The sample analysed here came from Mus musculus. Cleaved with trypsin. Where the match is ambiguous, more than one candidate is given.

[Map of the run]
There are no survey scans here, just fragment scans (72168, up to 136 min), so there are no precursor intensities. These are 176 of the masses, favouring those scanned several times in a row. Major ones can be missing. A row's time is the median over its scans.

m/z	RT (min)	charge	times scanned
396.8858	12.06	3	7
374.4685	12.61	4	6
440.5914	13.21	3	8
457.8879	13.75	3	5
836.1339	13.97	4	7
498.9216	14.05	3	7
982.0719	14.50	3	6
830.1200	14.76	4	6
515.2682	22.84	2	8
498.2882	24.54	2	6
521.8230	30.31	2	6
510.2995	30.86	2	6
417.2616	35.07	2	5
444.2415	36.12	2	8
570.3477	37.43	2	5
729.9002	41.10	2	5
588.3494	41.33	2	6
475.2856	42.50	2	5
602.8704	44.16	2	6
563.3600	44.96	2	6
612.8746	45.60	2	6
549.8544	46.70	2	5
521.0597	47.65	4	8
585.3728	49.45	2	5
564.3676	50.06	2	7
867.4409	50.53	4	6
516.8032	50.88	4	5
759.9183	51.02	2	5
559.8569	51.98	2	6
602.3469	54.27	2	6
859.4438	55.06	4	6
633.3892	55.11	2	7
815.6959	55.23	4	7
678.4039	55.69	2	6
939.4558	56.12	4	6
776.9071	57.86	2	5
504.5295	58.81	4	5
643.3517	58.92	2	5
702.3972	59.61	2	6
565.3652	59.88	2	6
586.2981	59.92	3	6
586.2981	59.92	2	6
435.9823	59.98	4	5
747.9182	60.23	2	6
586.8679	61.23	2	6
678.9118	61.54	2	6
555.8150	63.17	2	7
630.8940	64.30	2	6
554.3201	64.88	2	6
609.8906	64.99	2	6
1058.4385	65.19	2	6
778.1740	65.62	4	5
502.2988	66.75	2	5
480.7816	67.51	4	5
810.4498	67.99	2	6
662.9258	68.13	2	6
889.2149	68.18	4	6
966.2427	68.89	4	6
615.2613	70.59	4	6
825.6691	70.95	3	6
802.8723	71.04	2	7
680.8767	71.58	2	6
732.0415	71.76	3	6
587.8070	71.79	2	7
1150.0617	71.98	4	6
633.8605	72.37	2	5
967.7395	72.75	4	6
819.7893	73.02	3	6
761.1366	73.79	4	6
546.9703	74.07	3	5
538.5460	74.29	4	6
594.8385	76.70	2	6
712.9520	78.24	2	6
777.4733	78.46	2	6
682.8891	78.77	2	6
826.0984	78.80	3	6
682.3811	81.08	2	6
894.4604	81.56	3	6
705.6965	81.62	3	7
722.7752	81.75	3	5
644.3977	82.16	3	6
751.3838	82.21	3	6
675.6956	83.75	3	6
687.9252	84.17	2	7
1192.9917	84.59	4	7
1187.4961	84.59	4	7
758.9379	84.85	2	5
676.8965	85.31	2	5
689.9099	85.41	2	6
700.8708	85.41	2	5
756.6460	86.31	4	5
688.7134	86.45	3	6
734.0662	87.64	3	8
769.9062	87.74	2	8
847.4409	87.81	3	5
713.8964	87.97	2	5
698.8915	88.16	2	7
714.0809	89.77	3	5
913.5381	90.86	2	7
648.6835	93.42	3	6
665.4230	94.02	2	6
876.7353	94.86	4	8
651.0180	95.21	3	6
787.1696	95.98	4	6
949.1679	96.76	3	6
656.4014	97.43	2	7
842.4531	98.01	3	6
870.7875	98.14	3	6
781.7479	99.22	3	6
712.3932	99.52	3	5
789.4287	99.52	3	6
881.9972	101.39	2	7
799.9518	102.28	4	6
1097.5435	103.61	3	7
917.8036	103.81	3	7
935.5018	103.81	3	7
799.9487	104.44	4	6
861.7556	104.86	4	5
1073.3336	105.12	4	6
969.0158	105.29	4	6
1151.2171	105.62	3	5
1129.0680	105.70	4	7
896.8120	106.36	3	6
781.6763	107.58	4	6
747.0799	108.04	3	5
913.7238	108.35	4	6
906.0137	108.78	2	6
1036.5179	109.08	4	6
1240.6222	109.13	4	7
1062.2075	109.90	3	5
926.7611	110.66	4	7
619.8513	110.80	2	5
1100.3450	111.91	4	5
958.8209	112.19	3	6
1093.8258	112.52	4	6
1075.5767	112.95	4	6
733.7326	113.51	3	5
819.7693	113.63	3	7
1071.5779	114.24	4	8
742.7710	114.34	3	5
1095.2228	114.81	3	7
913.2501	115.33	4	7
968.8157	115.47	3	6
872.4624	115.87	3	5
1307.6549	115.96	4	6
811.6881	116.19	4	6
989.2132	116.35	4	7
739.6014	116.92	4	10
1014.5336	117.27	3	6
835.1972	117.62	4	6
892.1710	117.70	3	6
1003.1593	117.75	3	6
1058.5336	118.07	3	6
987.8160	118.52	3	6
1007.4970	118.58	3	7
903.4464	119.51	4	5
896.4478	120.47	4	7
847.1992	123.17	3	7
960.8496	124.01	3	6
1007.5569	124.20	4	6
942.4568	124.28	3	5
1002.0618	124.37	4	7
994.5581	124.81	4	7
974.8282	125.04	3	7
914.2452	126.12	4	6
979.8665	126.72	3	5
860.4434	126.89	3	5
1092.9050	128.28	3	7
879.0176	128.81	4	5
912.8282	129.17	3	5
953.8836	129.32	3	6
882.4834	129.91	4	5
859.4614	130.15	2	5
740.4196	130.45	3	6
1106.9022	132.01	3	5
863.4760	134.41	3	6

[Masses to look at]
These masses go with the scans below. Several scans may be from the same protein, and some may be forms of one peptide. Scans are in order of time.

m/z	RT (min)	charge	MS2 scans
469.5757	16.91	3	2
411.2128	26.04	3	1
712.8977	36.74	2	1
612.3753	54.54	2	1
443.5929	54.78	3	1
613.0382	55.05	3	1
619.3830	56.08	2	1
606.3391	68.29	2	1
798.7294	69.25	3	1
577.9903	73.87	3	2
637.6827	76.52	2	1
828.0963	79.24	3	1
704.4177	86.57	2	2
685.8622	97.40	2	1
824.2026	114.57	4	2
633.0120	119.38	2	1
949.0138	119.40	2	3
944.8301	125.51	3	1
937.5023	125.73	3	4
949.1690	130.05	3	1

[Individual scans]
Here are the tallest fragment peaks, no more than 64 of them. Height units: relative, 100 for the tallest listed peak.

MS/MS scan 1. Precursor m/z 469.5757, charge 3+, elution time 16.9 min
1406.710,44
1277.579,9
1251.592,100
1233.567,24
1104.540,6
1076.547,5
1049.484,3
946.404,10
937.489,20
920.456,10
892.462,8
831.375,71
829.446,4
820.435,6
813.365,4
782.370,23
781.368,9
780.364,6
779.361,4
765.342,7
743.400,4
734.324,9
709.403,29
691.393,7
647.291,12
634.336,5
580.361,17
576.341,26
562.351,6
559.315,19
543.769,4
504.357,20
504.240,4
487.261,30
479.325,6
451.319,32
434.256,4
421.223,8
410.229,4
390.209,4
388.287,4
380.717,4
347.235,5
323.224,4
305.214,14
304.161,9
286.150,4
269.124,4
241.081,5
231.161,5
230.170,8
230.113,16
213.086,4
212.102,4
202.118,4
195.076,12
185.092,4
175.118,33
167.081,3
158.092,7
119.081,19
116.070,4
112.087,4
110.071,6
Annotation:
| m/z | ion |
|---|---|
| 175.12 | y1 +R |
| 390.21 | y3 +SQ |
| 487.26 | y4 +P |
| 647.29 | y5 +C(+57.02) |
| 734.32 | y6 +S |
| 831.38 | y7 +P |
| 946.40 | y8 +D |
| 231.16 | b1 2+ +(+304.21)-R |
| 576.34 | b2 +D |
| 380.72 | b4 2+ +PS |
| 920.46 | b5 +C(+57.02) |
| 1104.54 | b7 +PS |
| 158.09 | y1-NH3 |
| 286.15 | y2-NH3 |
| 813.37 | y7-H2O |
| 559.32 | b2-NH3 |
| 743.40 | b4-NH3 |
| 543.77 | b7-H2O 2+ |
| 892.46 | a5 |
| 1076.55 | a7 |
| 1406.71 | p |
| 112.09 | imm. R-NH3 |
| 305.21 | intact tag |
Peptide call: (+304.21)-RDPSC(+57.02)PSQR (confidence 99%)

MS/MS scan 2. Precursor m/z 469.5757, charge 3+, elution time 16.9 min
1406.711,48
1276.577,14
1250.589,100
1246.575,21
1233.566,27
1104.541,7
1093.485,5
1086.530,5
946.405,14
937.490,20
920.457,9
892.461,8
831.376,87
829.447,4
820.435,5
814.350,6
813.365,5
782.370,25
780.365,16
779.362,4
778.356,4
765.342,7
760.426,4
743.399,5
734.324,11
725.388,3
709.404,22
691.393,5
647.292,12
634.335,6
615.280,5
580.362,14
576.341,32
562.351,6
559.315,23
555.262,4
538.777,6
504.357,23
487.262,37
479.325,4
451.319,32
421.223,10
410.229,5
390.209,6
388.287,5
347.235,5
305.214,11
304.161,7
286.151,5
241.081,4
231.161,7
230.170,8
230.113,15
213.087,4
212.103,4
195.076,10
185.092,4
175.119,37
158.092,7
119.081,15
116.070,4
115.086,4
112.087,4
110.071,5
The same precursor as scan 1 and at about the same time. The peaks in common include scan 1's b7, y1, y3, y4, y5, y6, y7 and y8.
Annotation:
| m/z | ion |
|---|---|
| 175.12 | y1 +R |
| 390.21 | y3 +SQ |
| 487.26 | y4 +P |
| 647.29 | y5 +C(+57.02) |
| 734.32 | y6 +S |
| 831.38 | y7 +P |
| 946.41 | y8 +D |
| 231.16 | b1 2+ +(+304.21)-R |
| 576.34 | b2 +D |
| 760.43 | b4 +PS |
| 920.46 | b5 +C(+57.02) |
| 1104.54 | b7 +PS |
| 158.09 | y1-NH3 |
| 286.15 | y2-NH3 |
| 813.37 | y7-H2O |
| 814.35 | y7-NH3 |
| 559.32 | b2-NH3 |
| 743.40 | b4-NH3 |
| 1086.53 | b7-H2O |
| 892.46 | a5 |
| 1406.71 | p |
| 112.09 | imm. R-NH3 |
| 305.21 | intact tag |
Peptide call: (+304.21)-RDPSC(+57.02)PSQR (confidence 99%)

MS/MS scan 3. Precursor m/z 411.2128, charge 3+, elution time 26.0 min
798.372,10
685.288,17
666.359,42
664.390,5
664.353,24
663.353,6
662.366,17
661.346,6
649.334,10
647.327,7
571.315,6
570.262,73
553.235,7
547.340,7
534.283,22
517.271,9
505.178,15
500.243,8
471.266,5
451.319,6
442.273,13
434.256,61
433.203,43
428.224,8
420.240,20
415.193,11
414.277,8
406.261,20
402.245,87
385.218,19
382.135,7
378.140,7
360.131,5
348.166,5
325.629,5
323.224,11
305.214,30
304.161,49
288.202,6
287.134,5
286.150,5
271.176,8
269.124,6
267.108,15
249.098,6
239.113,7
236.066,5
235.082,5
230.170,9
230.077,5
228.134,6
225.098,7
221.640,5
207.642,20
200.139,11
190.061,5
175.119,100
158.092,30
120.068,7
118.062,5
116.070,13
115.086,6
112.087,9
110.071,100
Annotation:
| m/z | ion |
|---|---|
| 175.12 | y1 +R |
| 304.16 | y2 +E |
| 433.20 | y3 +E |
| 570.26 | y4 +H |
| 685.29 | y5 +D |
| 798.37 | y6 +L |
| 434.26 | b1 +(+304.21)-E |
| 547.34 | b2 +L |
| 662.37 | b3 +D |
| 158.09 | y1-NH3 |
| 286.15 | y2-H2O |
| 287.13 | y2-NH3 |
| 415.19 | y3-H2O |
| 553.24 | y4-NH3 |
| 406.26 | a1 |
| 239.11 | int(HE-CO) |
| 249.10 | int(HE-H2O) |
| 267.11 | int(HE) |
| 382.14 | int(DHE) |
| 110.07 | imm. H |
| 112.09 | imm. R-NH3 |
| 305.21 | intact tag |
Peptide call: (+304.21)-ELDHEER (confidence 99%)

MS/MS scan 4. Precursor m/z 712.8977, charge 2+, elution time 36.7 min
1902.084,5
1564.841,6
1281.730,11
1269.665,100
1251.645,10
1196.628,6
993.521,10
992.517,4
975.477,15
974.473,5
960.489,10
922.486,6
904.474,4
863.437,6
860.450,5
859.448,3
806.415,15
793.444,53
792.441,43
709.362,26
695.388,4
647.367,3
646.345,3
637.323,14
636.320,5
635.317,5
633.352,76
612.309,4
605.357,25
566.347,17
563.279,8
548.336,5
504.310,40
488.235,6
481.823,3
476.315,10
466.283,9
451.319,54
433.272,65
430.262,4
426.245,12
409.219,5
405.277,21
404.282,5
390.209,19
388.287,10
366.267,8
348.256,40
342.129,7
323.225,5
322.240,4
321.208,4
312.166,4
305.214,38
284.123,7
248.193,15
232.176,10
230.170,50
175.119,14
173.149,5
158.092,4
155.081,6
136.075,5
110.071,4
Annotation:
| m/z | ion |
|---|---|
| 451.32 | y1 +K(+304.21) |
| 566.35 | y2 +D |
| 695.39 | y3 +E |
| 792.44 | y4 +P |
| 992.52 | y6 +AE |
| 433.27 | b1 +(+304.21)-Q |
| 504.31 | b2 +A |
| 633.35 | b3 +E |
| 859.45 | b5 +PE |
| 974.47 | b6 +D |
| 548.34 | y2-H2O |
| 405.28 | a1 |
| 476.32 | a2 |
| 605.36 | a3 |
| 342.13 | int(PED) |
| 305.21 | intact tag |
Peptide call: (+304.21)-QAEPEDK(+304.21) (confidence 99%)

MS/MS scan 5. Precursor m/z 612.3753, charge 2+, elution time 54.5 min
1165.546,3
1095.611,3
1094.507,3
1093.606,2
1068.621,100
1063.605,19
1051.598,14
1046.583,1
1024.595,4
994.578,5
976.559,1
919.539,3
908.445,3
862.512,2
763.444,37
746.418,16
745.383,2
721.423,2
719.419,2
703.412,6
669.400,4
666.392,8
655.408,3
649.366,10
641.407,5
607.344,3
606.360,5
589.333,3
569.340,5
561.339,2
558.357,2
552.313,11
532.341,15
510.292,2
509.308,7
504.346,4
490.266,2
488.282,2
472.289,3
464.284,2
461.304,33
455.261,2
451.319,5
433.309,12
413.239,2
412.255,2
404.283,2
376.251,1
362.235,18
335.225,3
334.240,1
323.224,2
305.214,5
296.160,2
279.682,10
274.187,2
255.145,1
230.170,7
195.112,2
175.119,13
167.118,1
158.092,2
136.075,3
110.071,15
Annotation:
| m/z | ion |
|---|---|
| 175.12 | y1 +R |
| 274.19 | y2 +V |
| 472.29 | y4 +PT |
| 569.34 | y5 +P |
| 666.39 | y6 +P |
| 763.44 | y7 +P |
| 862.51 | y8 +V |
| 362.24 | b1 +(+304.21)-G |
| 461.30 | b2 +V |
| 558.36 | b3 +P |
| 655.41 | b4 +P |
| 158.09 | y1-NH3 |
| 455.26 | y4-NH3 |
| 552.31 | y5-NH3 |
| 649.37 | y6-NH3 |
| 746.42 | y7-NH3 |
| 334.24 | a1 |
| 433.31 | a2 |
| 296.16 | int(PPT) |
| 490.27 | int(PPPPT) |
| 589.33 | int(PPPPTV) |
| 305.21 | intact tag |
Peptide call: (+304.21)-GVPPPPTVR (confidence 99%)

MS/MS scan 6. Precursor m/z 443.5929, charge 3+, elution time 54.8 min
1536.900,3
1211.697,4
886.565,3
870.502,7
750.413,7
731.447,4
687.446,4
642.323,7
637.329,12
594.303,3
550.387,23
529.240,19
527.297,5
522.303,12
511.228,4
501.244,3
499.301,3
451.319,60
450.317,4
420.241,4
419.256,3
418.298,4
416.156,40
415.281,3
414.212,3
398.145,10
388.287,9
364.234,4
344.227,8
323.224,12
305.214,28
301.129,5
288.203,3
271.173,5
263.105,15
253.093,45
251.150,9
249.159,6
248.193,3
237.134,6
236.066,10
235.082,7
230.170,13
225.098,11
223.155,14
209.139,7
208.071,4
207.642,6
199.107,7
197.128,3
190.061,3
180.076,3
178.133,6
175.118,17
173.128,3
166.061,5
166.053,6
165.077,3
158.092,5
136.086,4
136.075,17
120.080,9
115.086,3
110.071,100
Annotation:
| m/z | ion |
|---|---|
| 451.32 | y1 +K(+304.21) |
| 550.39 | y2 +V |
| 687.45 | y3 +H |
| 344.23 | y3 2+ |
| 253.09 | b2 +DH |
| 416.16 | b3 +Y |
| 529.24 | b4 +L |
| 642.32 | b5 +L |
| 235.08 | b2-H2O |
| 398.15 | b3-H2O |
| 511.23 | b4-H2O |
| 225.10 | a2 |
| 501.24 | a4 |
| 209.14 | int(HV-CO) |
| 223.16 | int(LH-CO) |
| 237.13 | int(HV) |
| 251.15 | int(LH) |
| 301.13 | int(HY) |
| 364.23 | int(LLH) |
| 414.21 | int(HYL) |
| 527.30 | int(HYLL) |
| 110.07 | imm. H |
| 136.08 | imm. Y |
| 305.21 | intact tag |
Peptide call: DHYLLHVK(+304.21) (confidence 99%)

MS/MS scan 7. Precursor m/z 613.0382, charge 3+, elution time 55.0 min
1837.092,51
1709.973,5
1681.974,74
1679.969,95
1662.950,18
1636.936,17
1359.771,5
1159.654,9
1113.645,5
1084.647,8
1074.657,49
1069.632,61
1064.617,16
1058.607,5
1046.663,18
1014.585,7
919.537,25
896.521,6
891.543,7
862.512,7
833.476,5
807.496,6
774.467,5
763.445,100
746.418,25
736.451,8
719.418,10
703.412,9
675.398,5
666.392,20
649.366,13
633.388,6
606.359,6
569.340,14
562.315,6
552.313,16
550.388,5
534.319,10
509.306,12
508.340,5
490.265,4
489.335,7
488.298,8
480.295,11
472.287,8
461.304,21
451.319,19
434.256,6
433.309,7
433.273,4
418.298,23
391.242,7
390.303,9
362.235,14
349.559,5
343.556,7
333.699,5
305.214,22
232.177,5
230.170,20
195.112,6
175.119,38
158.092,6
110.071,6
Against scan 5, this peptide measures about 613.36 Da heavier. Recurring here: that scan's b1, y1, y4, y5, y6, y7 and y8. Shifted by that mass: that scan's b2 to 1074.66 (b8 here).
Annotation:
| m/z | ion |
|---|---|
| 175.12 | y1 +R |
| 472.29 | y4 +PTV |
| 569.34 | y5 +P |
| 666.39 | y6 +P |
| 333.70 | y6 2+ |
| 763.45 | y7 +P |
| 862.51 | y8 +V |
| 919.54 | y9 +G |
| 362.24 | b1 +(+304.21)-G |
| 433.27 | b2 +A |
| 534.32 | b3 +T |
| 633.39 | b4 +V |
| 488.30 | b7 2+ +TR(+28.03)G |
| 1074.66 | b8 +V |
| 158.09 | y1-NH3 |
| 552.31 | y5-NH3 |
| 649.37 | y6-NH3 |
| 746.42 | y7-NH3 |
| 1046.66 | a8 |
| 1837.09 | p |
| 490.27 | int(PPPPT) |
| 305.21 | intact tag |
Peptide call: (+304.21)-GATVTR(+28.03)GVPPPPTVR (confidence 80%)

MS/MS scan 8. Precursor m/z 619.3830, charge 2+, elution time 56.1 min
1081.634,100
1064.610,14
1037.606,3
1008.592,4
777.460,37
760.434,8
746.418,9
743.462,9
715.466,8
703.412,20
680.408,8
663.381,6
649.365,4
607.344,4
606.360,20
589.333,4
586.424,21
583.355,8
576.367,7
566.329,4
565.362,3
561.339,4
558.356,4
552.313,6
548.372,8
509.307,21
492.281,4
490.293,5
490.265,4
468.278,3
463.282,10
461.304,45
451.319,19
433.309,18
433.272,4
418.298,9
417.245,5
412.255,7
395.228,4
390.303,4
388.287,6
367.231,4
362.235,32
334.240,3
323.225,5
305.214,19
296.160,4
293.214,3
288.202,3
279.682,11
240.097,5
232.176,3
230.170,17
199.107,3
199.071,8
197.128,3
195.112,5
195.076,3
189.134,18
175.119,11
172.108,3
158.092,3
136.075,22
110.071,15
Against scan 5, this peptide measures about 14.02 Da heavier. The peaks in common include scan 5's b1, b2 and b3. Moved by the same mass: scan 5's y1 to 189.13, y2 to 288.20, y5 to 583.36, y6 to 680.41, y7 to 777.46.
Annotation:
| m/z | ion |
|---|---|
| 189.13 | y1 +R(+14.02) |
| 288.20 | y2 +V |
| 583.36 | y5 +PPT |
| 680.41 | y6 +P |
| 777.46 | y7 +P |
| 362.24 | b1 +(+304.21)-G |
| 461.30 | b2 +V |
| 558.36 | b3 +P |
| 172.11 | y1-NH3 |
| 566.33 | y5-NH3 |
| 663.38 | y6-NH3 |
| 760.43 | y7-NH3 |
| 334.24 | a1 |
| 433.31 | a2 |
| 296.16 | int(PPT) |
| 395.23 | int(PPTV) |
| 490.27 | int(PPPPT) |
| 492.28 | int(PPPTV) |
| 589.33 | int(PPPPTV) |
| 305.21 | intact tag |
Peptide call: (+304.21)-GVPPPPTVR(+14.02) (confidence 90%)

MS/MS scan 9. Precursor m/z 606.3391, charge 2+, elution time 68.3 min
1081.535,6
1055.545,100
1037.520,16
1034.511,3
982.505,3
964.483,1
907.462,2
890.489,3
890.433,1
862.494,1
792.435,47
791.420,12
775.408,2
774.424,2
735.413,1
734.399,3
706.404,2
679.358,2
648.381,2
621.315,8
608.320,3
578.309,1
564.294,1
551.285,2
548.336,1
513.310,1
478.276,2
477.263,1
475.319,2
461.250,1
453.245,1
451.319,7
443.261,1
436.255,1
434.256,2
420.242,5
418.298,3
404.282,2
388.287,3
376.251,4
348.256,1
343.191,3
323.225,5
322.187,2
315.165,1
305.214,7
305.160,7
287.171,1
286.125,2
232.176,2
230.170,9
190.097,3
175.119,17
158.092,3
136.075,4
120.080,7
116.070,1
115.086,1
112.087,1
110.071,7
Annotation:
| m/z | ion |
|---|---|
| 175.12 | y1 +R |
| 322.19 | y2 +F |
| 478.28 | y4 +GV |
| 648.38 | y6 +GI |
| 735.41 | y7 +S |
| 792.44 | y8 +G |
| 420.24 | b1 +(+304.21)-D |
| 477.26 | b2 +G |
| 564.29 | b3 +S |
| 621.32 | b4 +G |
| 734.40 | b5 +I |
| 791.42 | b6 +G |
| 890.49 | b7 +V |
| 158.09 | y1-NH3 |
| 305.16 | y2-NH3 |
| 461.25 | y4-NH3 |
| 774.42 | y8-H2O |
| 775.41 | y8-NH3 |
| 706.40 | a5 |
| 862.49 | a7 |
| 315.17 | int(GSGI) |
| 112.09 | imm. R-NH3 |
| 120.08 | imm. F |
| 305.21 | intact tag |
Peptide call: (+304.21)-DGSGIGVFR (confidence 99%)

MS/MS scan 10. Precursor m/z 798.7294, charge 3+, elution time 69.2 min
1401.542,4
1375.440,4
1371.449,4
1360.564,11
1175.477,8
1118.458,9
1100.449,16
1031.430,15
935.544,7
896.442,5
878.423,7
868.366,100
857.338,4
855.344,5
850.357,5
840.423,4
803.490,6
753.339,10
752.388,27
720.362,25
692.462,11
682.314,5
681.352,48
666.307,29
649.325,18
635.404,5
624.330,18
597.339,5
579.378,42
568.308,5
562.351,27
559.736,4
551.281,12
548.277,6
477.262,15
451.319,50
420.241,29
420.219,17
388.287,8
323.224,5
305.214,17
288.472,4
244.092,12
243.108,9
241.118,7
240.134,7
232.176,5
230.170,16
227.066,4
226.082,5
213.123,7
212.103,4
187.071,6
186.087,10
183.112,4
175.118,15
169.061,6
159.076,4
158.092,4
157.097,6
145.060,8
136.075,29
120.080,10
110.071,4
Annotation:
| m/z | ion |
|---|---|
| 451.32 | y1 +K(+304.21) |
| 579.38 | y2 +Q |
| 692.46 | y3 +L |
| 935.54 | y5 +DQ |
| 420.24 | b1 +(+304.21)-D |
| 551.28 | b2 +M |
| 666.31 | b3 +D |
| 753.34 | b4 +S |
| 868.37 | b5 +D |
| 1031.43 | b6 +Y |
| 1118.46 | b7 +S |
| 1175.48 | b8 +G |
| 1360.56 | b10 +QG |
| 562.35 | y2-NH3 |
| 803.49 | y4-NH3 |
| 850.36 | b5-H2O |
| 1100.45 | b7-H2O |
| 145.06 | int(SG) |
| 157.10 | int(GV) |
| 158.09 | int(GQ-CO) |
| 186.09 | int(GQ) |
| 243.11 | int(GQG) |
| 244.09 | int(DQ) |
| 136.08 | imm. Y |
| 305.21 | intact tag |
Peptide call: (+304.21)-DMDSDYSGQGVDQLQK(+304.21) (confidence 99%)

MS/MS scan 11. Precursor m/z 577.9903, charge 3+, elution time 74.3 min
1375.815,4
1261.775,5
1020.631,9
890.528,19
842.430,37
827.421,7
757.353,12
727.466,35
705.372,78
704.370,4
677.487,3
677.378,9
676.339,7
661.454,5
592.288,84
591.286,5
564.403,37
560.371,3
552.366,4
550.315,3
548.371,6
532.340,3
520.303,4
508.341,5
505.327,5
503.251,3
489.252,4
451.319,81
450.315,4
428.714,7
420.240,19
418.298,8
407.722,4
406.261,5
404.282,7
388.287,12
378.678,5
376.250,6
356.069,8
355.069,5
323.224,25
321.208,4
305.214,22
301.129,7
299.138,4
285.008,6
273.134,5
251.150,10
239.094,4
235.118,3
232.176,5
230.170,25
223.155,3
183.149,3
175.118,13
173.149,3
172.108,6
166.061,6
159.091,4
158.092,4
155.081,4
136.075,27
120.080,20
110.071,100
Annotation:
| m/z | ion |
|---|---|
| 451.32 | y1 +K(+304.21) |
| 564.40 | y2 +L |
| 727.47 | y3 +Y |
| 890.53 | y4 +Y |
| 420.24 | b1 +(+304.21)-N(+0.98) |
| 592.29 | b3 +GD |
| 705.37 | b4 +I |
| 842.43 | b5 +H |
| 503.25 | b6 2+ +Y |
| 677.38 | a4 |
| 223.16 | int(IH-CO) |
| 251.15 | int(IH) |
| 273.13 | int(HY-CO) |
| 301.13 | int(HY) |
| 110.07 | imm. H |
| 136.08 | imm. Y |
| 305.21 | intact tag |
Peptide call: (+304.21)-N(+0.98)GDIHYYLK(+304.21) (confidence 99%)

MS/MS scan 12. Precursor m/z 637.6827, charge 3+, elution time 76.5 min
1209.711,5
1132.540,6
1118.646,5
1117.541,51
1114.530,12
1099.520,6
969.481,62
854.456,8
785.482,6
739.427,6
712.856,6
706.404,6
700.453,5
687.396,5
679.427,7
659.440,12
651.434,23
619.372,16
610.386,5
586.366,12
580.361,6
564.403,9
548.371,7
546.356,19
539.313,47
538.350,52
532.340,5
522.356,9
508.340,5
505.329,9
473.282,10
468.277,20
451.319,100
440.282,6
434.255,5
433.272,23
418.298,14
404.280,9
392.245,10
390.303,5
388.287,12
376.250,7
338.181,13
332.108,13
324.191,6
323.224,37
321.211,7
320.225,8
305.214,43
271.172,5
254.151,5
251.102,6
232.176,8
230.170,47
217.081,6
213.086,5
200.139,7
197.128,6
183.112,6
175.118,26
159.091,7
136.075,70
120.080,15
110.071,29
Annotation:
| m/z | ion |
|---|---|
| 451.32 | y1 +K(+304.21) |
| 538.35 | y2 +S |
| 651.43 | y3 +L |
| 468.28 | b1 +(+304.21)-Y |
| 539.31 | b2 +A |
| 739.43 | b4 +VT |
| 854.46 | b5 +D |
| 969.48 | b6 +D |
| 1132.54 | b7 +Y |
| 1114.53 | b7-H2O |
| 440.28 | a1 |
| 610.39 | a3 |
| 217.08 | int(TD) |
| 332.11 | int(TDD) |
| 136.08 | imm. Y |
| 305.21 | intact tag |
Peptide call: (+304.21)-YAVTDDYQLSK(+304.21) (confidence 99%)

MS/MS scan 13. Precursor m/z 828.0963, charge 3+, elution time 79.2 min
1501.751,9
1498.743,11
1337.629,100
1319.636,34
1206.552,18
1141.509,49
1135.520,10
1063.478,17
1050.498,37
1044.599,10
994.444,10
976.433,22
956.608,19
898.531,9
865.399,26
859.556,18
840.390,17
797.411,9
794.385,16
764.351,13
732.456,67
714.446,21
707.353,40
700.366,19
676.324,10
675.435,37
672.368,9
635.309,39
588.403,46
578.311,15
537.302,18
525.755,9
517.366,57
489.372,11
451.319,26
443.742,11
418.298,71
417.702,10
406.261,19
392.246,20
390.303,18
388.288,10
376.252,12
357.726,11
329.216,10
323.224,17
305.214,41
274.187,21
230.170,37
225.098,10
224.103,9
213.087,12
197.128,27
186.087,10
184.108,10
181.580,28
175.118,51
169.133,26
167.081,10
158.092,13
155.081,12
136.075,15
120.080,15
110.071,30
Annotation:
| m/z | ion |
|---|---|
| 175.12 | y1 +R |
| 635.31 | y7 |
| 764.35 | y8 +E |
| 865.40 | y9 +T |
| 994.44 | y10 +E |
| 1141.51 | y11 +F |
| 1337.63 | y13 +PV |
| 418.30 | b1 +(+304.21)-L |
| 517.37 | b2 +V |
| 588.40 | b3 +A |
| 675.44 | b4 +S |
| 732.46 | b5 +G |
| 1044.60 | b8 +PSQ |
| 158.09 | y1-NH3 |
| 976.43 | y10-H2O |
| 714.45 | b5-H2O |
| 898.53 | b7-H2O |
| 390.30 | a1 |
| 489.37 | a2 |
| 155.08 | int(GP) |
| 169.13 | int(PV-CO) |
| 197.13 | int(PV) |
| 120.08 | imm. F |
| 305.21 | intact tag |
Peptide call: (+304.21)-LVASGPSQTPVFETEGSAGTSR (confidence 99%)
Probable second peptide in the scan: (+304.21)-SADESGQALLAASHYASDEVR (3+, m/z 827.74): y2 274.19, b3 578.31, y6 676.32, b4 707.35, b5 794.39, b8 1050.50, y9 1063.48

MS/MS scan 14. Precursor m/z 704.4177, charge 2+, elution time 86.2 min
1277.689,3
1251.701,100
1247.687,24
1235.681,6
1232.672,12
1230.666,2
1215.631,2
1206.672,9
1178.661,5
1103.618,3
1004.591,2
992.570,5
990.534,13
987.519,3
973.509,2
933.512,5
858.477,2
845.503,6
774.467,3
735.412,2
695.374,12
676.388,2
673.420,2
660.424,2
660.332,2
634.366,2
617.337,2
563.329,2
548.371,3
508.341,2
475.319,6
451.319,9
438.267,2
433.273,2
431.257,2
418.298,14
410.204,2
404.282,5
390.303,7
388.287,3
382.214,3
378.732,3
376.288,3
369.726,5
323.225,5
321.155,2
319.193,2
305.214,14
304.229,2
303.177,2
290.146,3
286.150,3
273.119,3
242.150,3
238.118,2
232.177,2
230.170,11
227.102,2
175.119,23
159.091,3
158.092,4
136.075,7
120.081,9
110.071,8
Annotation:
| m/z | ion |
|---|---|
| 175.12 | y1 +R |
| 303.18 | y2 +Q |
| 563.33 | y4 +FL |
| 634.37 | y5 +A |
| 735.41 | y6 +T |
| 933.51 | y8 +PT |
| 990.53 | y9 +G |
| 418.30 | b1 +(+304.21)-L |
| 475.32 | b2 +G |
| 673.42 | b4 +PT |
| 774.47 | b5 +T |
| 845.50 | b6 +A |
| 992.57 | b7 +F |
| 158.09 | y1-NH3 |
| 286.15 | y2-NH3 |
| 617.34 | y5-NH3 |
| 973.51 | y9-NH3 |
| 390.30 | a1 |
| 120.08 | imm. F |
| 305.21 | intact tag |
Peptide call: (+304.21)-LGPTTAFLQR (confidence 99%)

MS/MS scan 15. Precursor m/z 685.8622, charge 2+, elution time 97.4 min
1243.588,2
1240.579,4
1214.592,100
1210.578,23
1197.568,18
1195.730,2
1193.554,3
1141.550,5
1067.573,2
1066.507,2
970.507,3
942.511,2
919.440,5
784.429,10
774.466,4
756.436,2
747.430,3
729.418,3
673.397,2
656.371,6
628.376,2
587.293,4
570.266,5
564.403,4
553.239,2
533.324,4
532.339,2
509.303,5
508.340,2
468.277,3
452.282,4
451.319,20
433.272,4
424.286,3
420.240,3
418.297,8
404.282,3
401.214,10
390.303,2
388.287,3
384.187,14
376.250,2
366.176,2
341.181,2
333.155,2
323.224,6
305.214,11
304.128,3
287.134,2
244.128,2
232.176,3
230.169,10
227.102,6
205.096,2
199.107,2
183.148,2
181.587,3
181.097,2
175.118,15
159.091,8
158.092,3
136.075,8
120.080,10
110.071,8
Annotation:
| m/z | ion |
|---|---|
| 175.12 | y1 +R |
| 401.21 | y3 +PE |
| 587.29 | y4 +W |
| 919.44 | y7 +GFQ |
| 452.28 | b1 +(+304.21)-F |
| 509.30 | b2 +G |
| 656.37 | b3 +F |
| 784.43 | b4 +Q |
| 970.51 | b5 +W |
| 158.09 | y1-NH3 |
| 287.13 | y2-NH3 |
| 384.19 | y3-NH3 |
| 570.27 | y4-NH3 |
| 424.29 | a1 |
| 628.38 | a3 |
| 756.44 | a4 |
| 942.51 | a5 |
| 333.16 | int(GFQ) |
| 120.08 | imm. F |
| 159.09 | imm. W |
| 305.21 | intact tag |
Peptide call: (+304.21)-FGFQWPER (confidence 99%)

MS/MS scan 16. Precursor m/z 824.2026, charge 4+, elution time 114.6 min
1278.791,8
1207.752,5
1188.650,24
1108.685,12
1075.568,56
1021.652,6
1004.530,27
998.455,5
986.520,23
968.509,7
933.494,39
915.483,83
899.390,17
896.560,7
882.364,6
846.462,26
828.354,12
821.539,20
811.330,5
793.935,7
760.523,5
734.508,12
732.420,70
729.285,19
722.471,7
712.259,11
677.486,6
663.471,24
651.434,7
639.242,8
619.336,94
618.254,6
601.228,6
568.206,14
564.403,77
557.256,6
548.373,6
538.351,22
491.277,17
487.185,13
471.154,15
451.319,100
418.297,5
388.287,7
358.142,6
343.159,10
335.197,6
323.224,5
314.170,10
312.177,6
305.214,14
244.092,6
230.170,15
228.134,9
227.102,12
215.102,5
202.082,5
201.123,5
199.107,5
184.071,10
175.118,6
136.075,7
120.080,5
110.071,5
Annotation:
| m/z | ion |
|---|---|
| 451.32 | y1 +K(+304.21) |
| 564.40 | y2 +I |
| 663.47 | y3 +V |
| 734.51 | y4 +A |
| 821.54 | y5 +S |
| 1021.65 | y7 +SL |
| 1108.69 | y8 +S |
| 1207.75 | y9 +V |
| 1278.79 | y10 +A |
| 491.28 | b2 +(+304.21)-GE |
| 619.34 | b3 +Q |
| 732.42 | b4 +I |
| 846.46 | b5 +N |
| 933.49 | b6 +S |
| 1004.53 | b7 +A |
| 1075.57 | b8 +A |
| 1188.65 | b9 +L |
| 915.48 | b6-H2O |
| 986.52 | b7-H2O |
| 184.07 | int(NS-H2O) |
| 199.11 | int(PE-CO) |
| 201.12 | int(SL) |
| 202.08 | int(NS) |
| 227.10 | int(PE) |
| 228.13 | int(IN) |
| 244.09 | int(EN) |
| 358.14 | int(PEM) |
| 487.19 | int(PEME) |
| 601.23 | int(PEMEN) |
| 729.29 | int(PEMENQ) |
| 305.21 | intact tag |
Peptide call: (+304.21)-GEQINSAALPEMENQVAVSSLSAVIK(+304.21) (confidence 99%)

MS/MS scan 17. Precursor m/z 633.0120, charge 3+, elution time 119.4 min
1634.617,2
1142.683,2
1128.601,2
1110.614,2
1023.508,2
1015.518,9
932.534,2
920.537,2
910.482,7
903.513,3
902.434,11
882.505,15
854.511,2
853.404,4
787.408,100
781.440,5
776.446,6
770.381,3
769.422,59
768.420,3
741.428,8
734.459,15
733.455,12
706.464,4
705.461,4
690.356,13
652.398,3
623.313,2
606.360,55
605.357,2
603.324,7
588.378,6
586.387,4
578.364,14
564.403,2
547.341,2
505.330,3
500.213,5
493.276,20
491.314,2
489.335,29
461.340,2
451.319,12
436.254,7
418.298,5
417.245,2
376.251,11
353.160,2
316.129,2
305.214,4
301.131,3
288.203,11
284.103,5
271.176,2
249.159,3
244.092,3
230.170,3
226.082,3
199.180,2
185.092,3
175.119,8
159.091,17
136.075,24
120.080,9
Annotation:
| m/z | ion |
|---|---|
| 175.12 | y1 +R |
| 288.20 | y2 +I |
| 417.25 | y3 +E |
| 603.32 | y4 +W |
| 690.36 | y5 +S |
| 787.41 | y6 +P |
| 902.43 | y7 +D |
| 1015.52 | y8 +L |
| 1128.60 | y9 +I |
| 436.25 | b1 +(+304.21)-M |
| 493.28 | b2 +G |
| 606.36 | b3 +I |
| 769.42 | b4 +Y |
| 882.51 | b5 +I |
| 1110.61 | b7 +LD |
| 271.18 | y2-NH3 |
| 770.38 | y6-NH3 |
| 578.36 | a3 |
| 741.43 | a4 |
| 854.51 | a5 |
| 185.09 | int(PS) |
| 316.13 | int(WE) |
| 500.21 | int(PSWE) |
| 136.08 | imm. Y |
| 159.09 | imm. W |
| 305.21 | intact tag |
Peptide call: (+304.21)-MGIYILDPSWEIR (confidence 99%)
Probable second peptide in the scan: (+304.21)-SVLGDVGITEVFSDR (3+, m/z 633.35): b2 491.31, y5 623.31, b5 776.45, y7 853.40, b7 932.53, y9 1023.51

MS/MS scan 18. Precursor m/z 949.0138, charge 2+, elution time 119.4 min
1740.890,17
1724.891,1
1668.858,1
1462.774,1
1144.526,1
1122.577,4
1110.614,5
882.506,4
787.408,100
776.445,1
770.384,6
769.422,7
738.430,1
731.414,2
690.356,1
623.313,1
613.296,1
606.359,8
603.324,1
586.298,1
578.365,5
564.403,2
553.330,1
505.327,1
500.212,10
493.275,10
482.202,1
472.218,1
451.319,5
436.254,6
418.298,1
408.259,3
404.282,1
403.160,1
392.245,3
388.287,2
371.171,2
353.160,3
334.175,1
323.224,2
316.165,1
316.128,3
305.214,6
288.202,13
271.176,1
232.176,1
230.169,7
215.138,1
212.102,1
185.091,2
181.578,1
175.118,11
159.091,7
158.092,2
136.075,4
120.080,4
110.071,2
The same neutral mass as scan 17, in a different charge state and at about the same time. Recurring here: scan 17's b4, b5, b7, y1, y2, y4, y5 and y6.
Annotation:
| m/z | ion |
|---|---|
| 175.12 | y1 +R |
| 288.20 | y2 +I |
| 603.32 | y4 +WE |
| 690.36 | y5 +S |
| 787.41 | y6 +P |
| 436.25 | b1 +(+304.21)-M |
| 493.28 | b2 +G |
| 606.36 | b3 +I |
| 769.42 | b4 +Y |
| 882.51 | b5 +I |
| 1110.61 | b7 +LD |
| 158.09 | y1-NH3 |
| 271.18 | y2-NH3 |
| 586.30 | y4-NH3 |
| 770.38 | y6-NH3 |
| 1462.77 | b10-H2O |
| 408.26 | a1 |
| 578.37 | a3 |
| 185.09 | int(PS) |
| 316.13 | int(WE) |
| 334.18 | int(GIY) |
| 353.16 | int(PSW-H2O) |
| 371.17 | int(PSW) |
| 403.16 | int(SWE) |
| 500.21 | int(PSWE) |
| 613.30 | int(PSWEI) |
| 136.08 | imm. Y |
| 159.09 | imm. W |
| 305.21 | intact tag |
Peptide call: (+304.21)-MGIYILDPSWEIR (confidence 99%)

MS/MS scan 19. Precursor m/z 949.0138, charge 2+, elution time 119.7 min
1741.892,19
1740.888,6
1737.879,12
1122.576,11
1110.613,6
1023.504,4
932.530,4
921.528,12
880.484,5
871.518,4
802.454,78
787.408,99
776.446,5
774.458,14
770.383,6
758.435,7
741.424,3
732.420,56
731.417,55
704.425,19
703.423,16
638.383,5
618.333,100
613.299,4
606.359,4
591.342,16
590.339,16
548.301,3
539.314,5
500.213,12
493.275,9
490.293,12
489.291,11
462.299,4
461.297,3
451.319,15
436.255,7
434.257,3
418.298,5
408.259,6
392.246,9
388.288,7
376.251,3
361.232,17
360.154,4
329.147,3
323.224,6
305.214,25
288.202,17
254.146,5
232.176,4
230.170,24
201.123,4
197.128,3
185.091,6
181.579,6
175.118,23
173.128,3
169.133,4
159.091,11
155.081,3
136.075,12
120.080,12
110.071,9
The same precursor as scan 18 and at about the same time. Recurring here: scan 18's b1, b2, b3, b7, y1, y2 and y6.
Annotation:
| m/z | ion |
|---|---|
| 175.12 | y1 +R |
| 288.20 | y2 +I |
| 787.41 | y6 |
| 436.26 | b1 +(+304.21)-M |
| 493.28 | b2 +G |
| 606.36 | b3 +I |
| 1110.61 | b7 |
| 770.38 | y6-NH3 |
| 408.26 | a1 |
| 500.21 | int(PSWE) |
| 613.30 | int(PSWEI) |
| 136.08 | imm. Y |
| 159.09 | imm. W |
| 305.21 | intact tag |
Peptide call: (+304.21)-MGIYILDPSWEIR (confidence 99%)

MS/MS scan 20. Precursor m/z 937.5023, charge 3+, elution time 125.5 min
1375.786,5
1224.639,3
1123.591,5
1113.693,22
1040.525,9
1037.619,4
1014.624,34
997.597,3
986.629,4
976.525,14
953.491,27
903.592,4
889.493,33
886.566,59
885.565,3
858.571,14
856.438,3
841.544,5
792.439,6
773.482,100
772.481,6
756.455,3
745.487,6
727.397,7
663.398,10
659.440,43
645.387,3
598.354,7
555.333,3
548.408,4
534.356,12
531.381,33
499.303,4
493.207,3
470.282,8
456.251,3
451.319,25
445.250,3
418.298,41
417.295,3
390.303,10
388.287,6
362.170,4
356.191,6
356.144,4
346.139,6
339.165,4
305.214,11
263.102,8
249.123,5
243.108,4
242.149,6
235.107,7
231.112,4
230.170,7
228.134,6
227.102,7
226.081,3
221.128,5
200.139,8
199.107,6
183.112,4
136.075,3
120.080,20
Annotation:
| m/z | ion |
|---|---|
| 451.32 | y1 +K(+304.21) |
| 598.35 | y2 +M(+15.99) |
| 727.40 | y3 +E |
| 856.44 | y4 +E |
| 953.49 | y5 +P |
| 1040.53 | y6 +S |
| 418.30 | b1 +(+304.21)-I |
| 531.38 | b2 +L |
| 659.44 | b3 +Q |
| 773.48 | b4 +N |
| 886.57 | b5 +I |
| 1014.62 | b6 +Q |
| 1113.69 | b7 +V |
| 1375.79 | b9 +FD |
| 534.36 | y2-CH4SO |
| 663.40 | y3-CH4SO |
| 792.44 | y4-CH4SO |
| 889.49 | y5-CH4SO |
| 976.53 | y6-CH4SO |
| 1123.59 | y7-CH4SO |
| 1224.64 | y8-CH4SO |
| 756.46 | b4-NH3 |
| 997.60 | b6-NH3 |
| 390.30 | a1 |
| 745.49 | a4 |
| 858.57 | a5 |
| 986.63 | a6 |
| 199.11 | int(PE-CO) |
| 200.14 | int(NI-CO) |
| 221.13 | int(FT-CO) |
| 227.10 | int(PE) |
| 228.13 | int(NI) |
| 231.11 | int(FT-H2O) |
| 235.11 | int(FS) |
| 242.15 | int(LQ) |
| 243.11 | int(QN) |
| 249.12 | int(FT) |
| 263.10 | int(FD) |
| 356.14 | int(PEE) |
| 356.19 | int(LQN) |
| 362.17 | int(VFD) |
| 120.08 | imm. F |
| 305.21 | intact tag |
Peptide call: (+304.21)-ILQNIQVFDFTFSPEEM(+15.99)K(+304.21) (confidence 99%)

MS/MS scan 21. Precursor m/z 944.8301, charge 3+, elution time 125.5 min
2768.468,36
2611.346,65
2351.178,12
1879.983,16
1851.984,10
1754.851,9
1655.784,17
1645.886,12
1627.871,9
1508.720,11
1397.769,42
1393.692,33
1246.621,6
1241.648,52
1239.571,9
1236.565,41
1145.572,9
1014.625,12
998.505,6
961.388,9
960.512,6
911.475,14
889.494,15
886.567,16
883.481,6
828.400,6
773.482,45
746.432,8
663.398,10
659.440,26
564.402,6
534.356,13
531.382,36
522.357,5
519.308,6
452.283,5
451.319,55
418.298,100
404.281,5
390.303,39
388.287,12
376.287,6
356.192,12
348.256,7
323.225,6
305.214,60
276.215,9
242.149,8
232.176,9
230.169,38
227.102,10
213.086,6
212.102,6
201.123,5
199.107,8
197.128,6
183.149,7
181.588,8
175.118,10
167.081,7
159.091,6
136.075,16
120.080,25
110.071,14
Compared with scan 20, this peptide measures about 21.98 Da heavier. Recurring here: scan 20's b1, b2, b3, b4, b5, b6 and y1. Shifted by that mass: scan 20's b9 to 1397.77.
Annotation:
| m/z | ion |
|---|---|
| 451.32 | y1 +K(+304.21) |
| 418.30 | b1 +(+304.21)-I |
| 531.38 | b2 +L |
| 659.44 | b3 +Q |
| 773.48 | b4 +N |
| 886.57 | b5 +I |
| 1014.63 | b6 +Q |
| 1397.77 | b9 +VFD(+21.98) |
| 1645.89 | b11 +FT |
| 1879.98 | b13 +FS |
| 534.36 | y2-CH4SO |
| 663.40 | y3-CH4SO |
| 889.49 | y5-CH4SO |
| 1508.72 | y10-CH4SO |
| 1655.78 | y11-CH4SO |
| 1754.85 | y12-CH4SO |
| 2351.18 | y17-CH4SO |
| 1627.87 | b11-H2O |
| 390.30 | a1 |
| 1851.98 | a13 |
| 356.19 | int(LQN) |
| 120.08 | imm. F |
| 305.21 | intact tag |
Peptide call: (+304.21)-ILQNIQVFDFTFSPEEM(+15.99)K(+304.21) plus a sodium ion in place of a proton (+21.982 Da), site not determined (confidence 75%); else (+304.21)-ILQNIQVFDFTFSP(+15.99)EEMK(+304.21) + a sodium ion in place of a proton (+21.982 Da) (site open) (confidence 10%)

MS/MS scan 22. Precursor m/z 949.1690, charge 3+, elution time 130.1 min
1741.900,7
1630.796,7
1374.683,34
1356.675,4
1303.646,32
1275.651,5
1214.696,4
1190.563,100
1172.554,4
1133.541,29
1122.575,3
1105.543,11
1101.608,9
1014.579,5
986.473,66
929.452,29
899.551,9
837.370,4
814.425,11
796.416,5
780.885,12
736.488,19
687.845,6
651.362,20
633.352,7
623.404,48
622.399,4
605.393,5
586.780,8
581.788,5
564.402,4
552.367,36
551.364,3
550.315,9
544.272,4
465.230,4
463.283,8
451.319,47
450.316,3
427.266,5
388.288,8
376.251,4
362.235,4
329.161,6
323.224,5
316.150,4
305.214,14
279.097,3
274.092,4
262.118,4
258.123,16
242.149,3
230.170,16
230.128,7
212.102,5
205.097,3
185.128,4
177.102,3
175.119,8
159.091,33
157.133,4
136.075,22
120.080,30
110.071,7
Annotation:
| m/z | ion |
|---|---|
| 451.32 | y1 +K(+304.21) |
| 552.37 | y2 +T |
| 623.40 | y3 +A |
| 736.49 | y4 +I |
| 899.55 | y5 +Y |
| 1014.58 | y6 +D |
| 1101.61 | y7 +S |
| 1214.70 | y8 +I |
| 362.24 | b1 +(+304.21)-G |
| 463.28 | b2 +T |
| 550.32 | b3 +S |
| 651.36 | b4 +T |
| 814.43 | b5 +Y |
| 929.45 | b6 +D |
| 986.47 | b7 +G |
| 1133.54 | b8 +F |
| 1190.56 | b9 +G |
| 1303.65 | b10 +L |
| 1374.68 | b11 +A |
| 605.39 | y3-H2O |
| 633.35 | b4-H2O |
| 796.42 | b5-H2O |
| 1172.55 | b9-H2O |
| 1356.68 | b11-H2O |
| 1105.54 | a8 |
| 1275.65 | a10 |
| 157.13 | int(LA-CO) |
| 177.10 | int(GF-CO) |
| 185.13 | int(LA) |
| 205.10 | int(GF) |
| 230.13 | int(AW-CO) |
| 242.15 | int(GLA) |
| 258.12 | int(AW) |
| 262.12 | int(GFG) |
| 279.10 | int(YD) |
| 316.15 | int(ISD) |
| 329.16 | int(AWA) |
| 120.08 | imm. F |
| 136.08 | imm. Y |
| 159.09 | imm. W |
| 305.21 | intact tag |
Peptide call: (+304.21)-GTSTYDGFGLAWAISDYIATK(+304.21) (confidence 99%)

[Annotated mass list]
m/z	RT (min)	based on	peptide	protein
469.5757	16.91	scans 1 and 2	(+304.21)-RDPSC(+57.02)PSQR	Ctc1
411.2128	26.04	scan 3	(+304.21)-ELDHEER	Fat1
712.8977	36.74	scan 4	(+304.21)-QAEPEDK(+304.21)	Fat1
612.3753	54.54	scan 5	(+304.21)-GVPPPPTVR	Khdrbs1
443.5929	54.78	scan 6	DHYLLHVK(+304.21)	Fat1
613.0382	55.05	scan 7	(+304.21)-GATVTR(+28.03)GVPPPPTVR (uncertain)	Khdrbs1, if the peptide is right
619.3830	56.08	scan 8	(+304.21)-GVPPPPTVR(+14.02)	Khdrbs1
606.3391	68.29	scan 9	(+304.21)-DGSGIGVFR	Fat1
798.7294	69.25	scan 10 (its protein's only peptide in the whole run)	(+304.21)-DMDSDYSGQGVDQLQK(+304.21)	Tyms (rests on one peptide)
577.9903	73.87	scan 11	(+304.21)-N(+0.98)GDIHYYLK(+304.21)	Fat1
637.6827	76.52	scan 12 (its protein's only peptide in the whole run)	(+304.21)-YAVTDDYQLSK(+304.21)	Mapkapk3 (rests on one peptide)
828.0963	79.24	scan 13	(+304.21)-LVASGPSQTPVFETEGSAGTSR	Ctc1
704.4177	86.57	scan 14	(+304.21)-LGPTTAFLQR	Fat1
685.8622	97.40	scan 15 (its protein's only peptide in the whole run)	(+304.21)-FGFQWPER	Fzd7 (or a close relative) (rests on one peptide)
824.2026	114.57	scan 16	(+304.21)-GEQINSAALPEMENQVAVSSLSAVIK(+304.21)	Msh2
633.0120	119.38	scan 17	(+304.21)-MGIYILDPSWEIR	Fat1
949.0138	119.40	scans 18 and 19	(+304.21)-MGIYILDPSWEIR	Fat1
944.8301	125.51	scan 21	(+304.21)-ILQNIQVFDFTFSPEEM(+15.99)K(+304.21) + a sodium ion in place of a proton (+21.982 Da) (site open) (site uncertain)	Akr1a1
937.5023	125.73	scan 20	(+304.21)-ILQNIQVFDFTFSPEEM(+15.99)K(+304.21)	Akr1a1
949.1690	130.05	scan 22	(+304.21)-GTSTYDGFGLAWAISDYIATK(+304.21)	Msh2

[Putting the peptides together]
- Scans 1, 2 and 13: 2 peptides of CST complex subunit CTC1 (Ctc1, Q5SUQ9). These scans cover residues 814-835 and 1053-1061 of its 1212 residues.
- Scans 3, 4, 6, 9, 11, 14, 17, 18 and 19: 7 peptides of FAT atypical cadherin 1 (Fat1, A0A1L1SQU7). These scans cover residues 60-72, 1076-1084, 2138-2146, 2899-2905, 3534-3541, 4238-4244 and 4246-4255 of its 4645 residues.
- Scans 16 and 22: 2 peptides of DNA mismatch repair protein Msh2 (Msh2, P43247). These scans cover residues 250-275 and 753-773 of its 935 residues.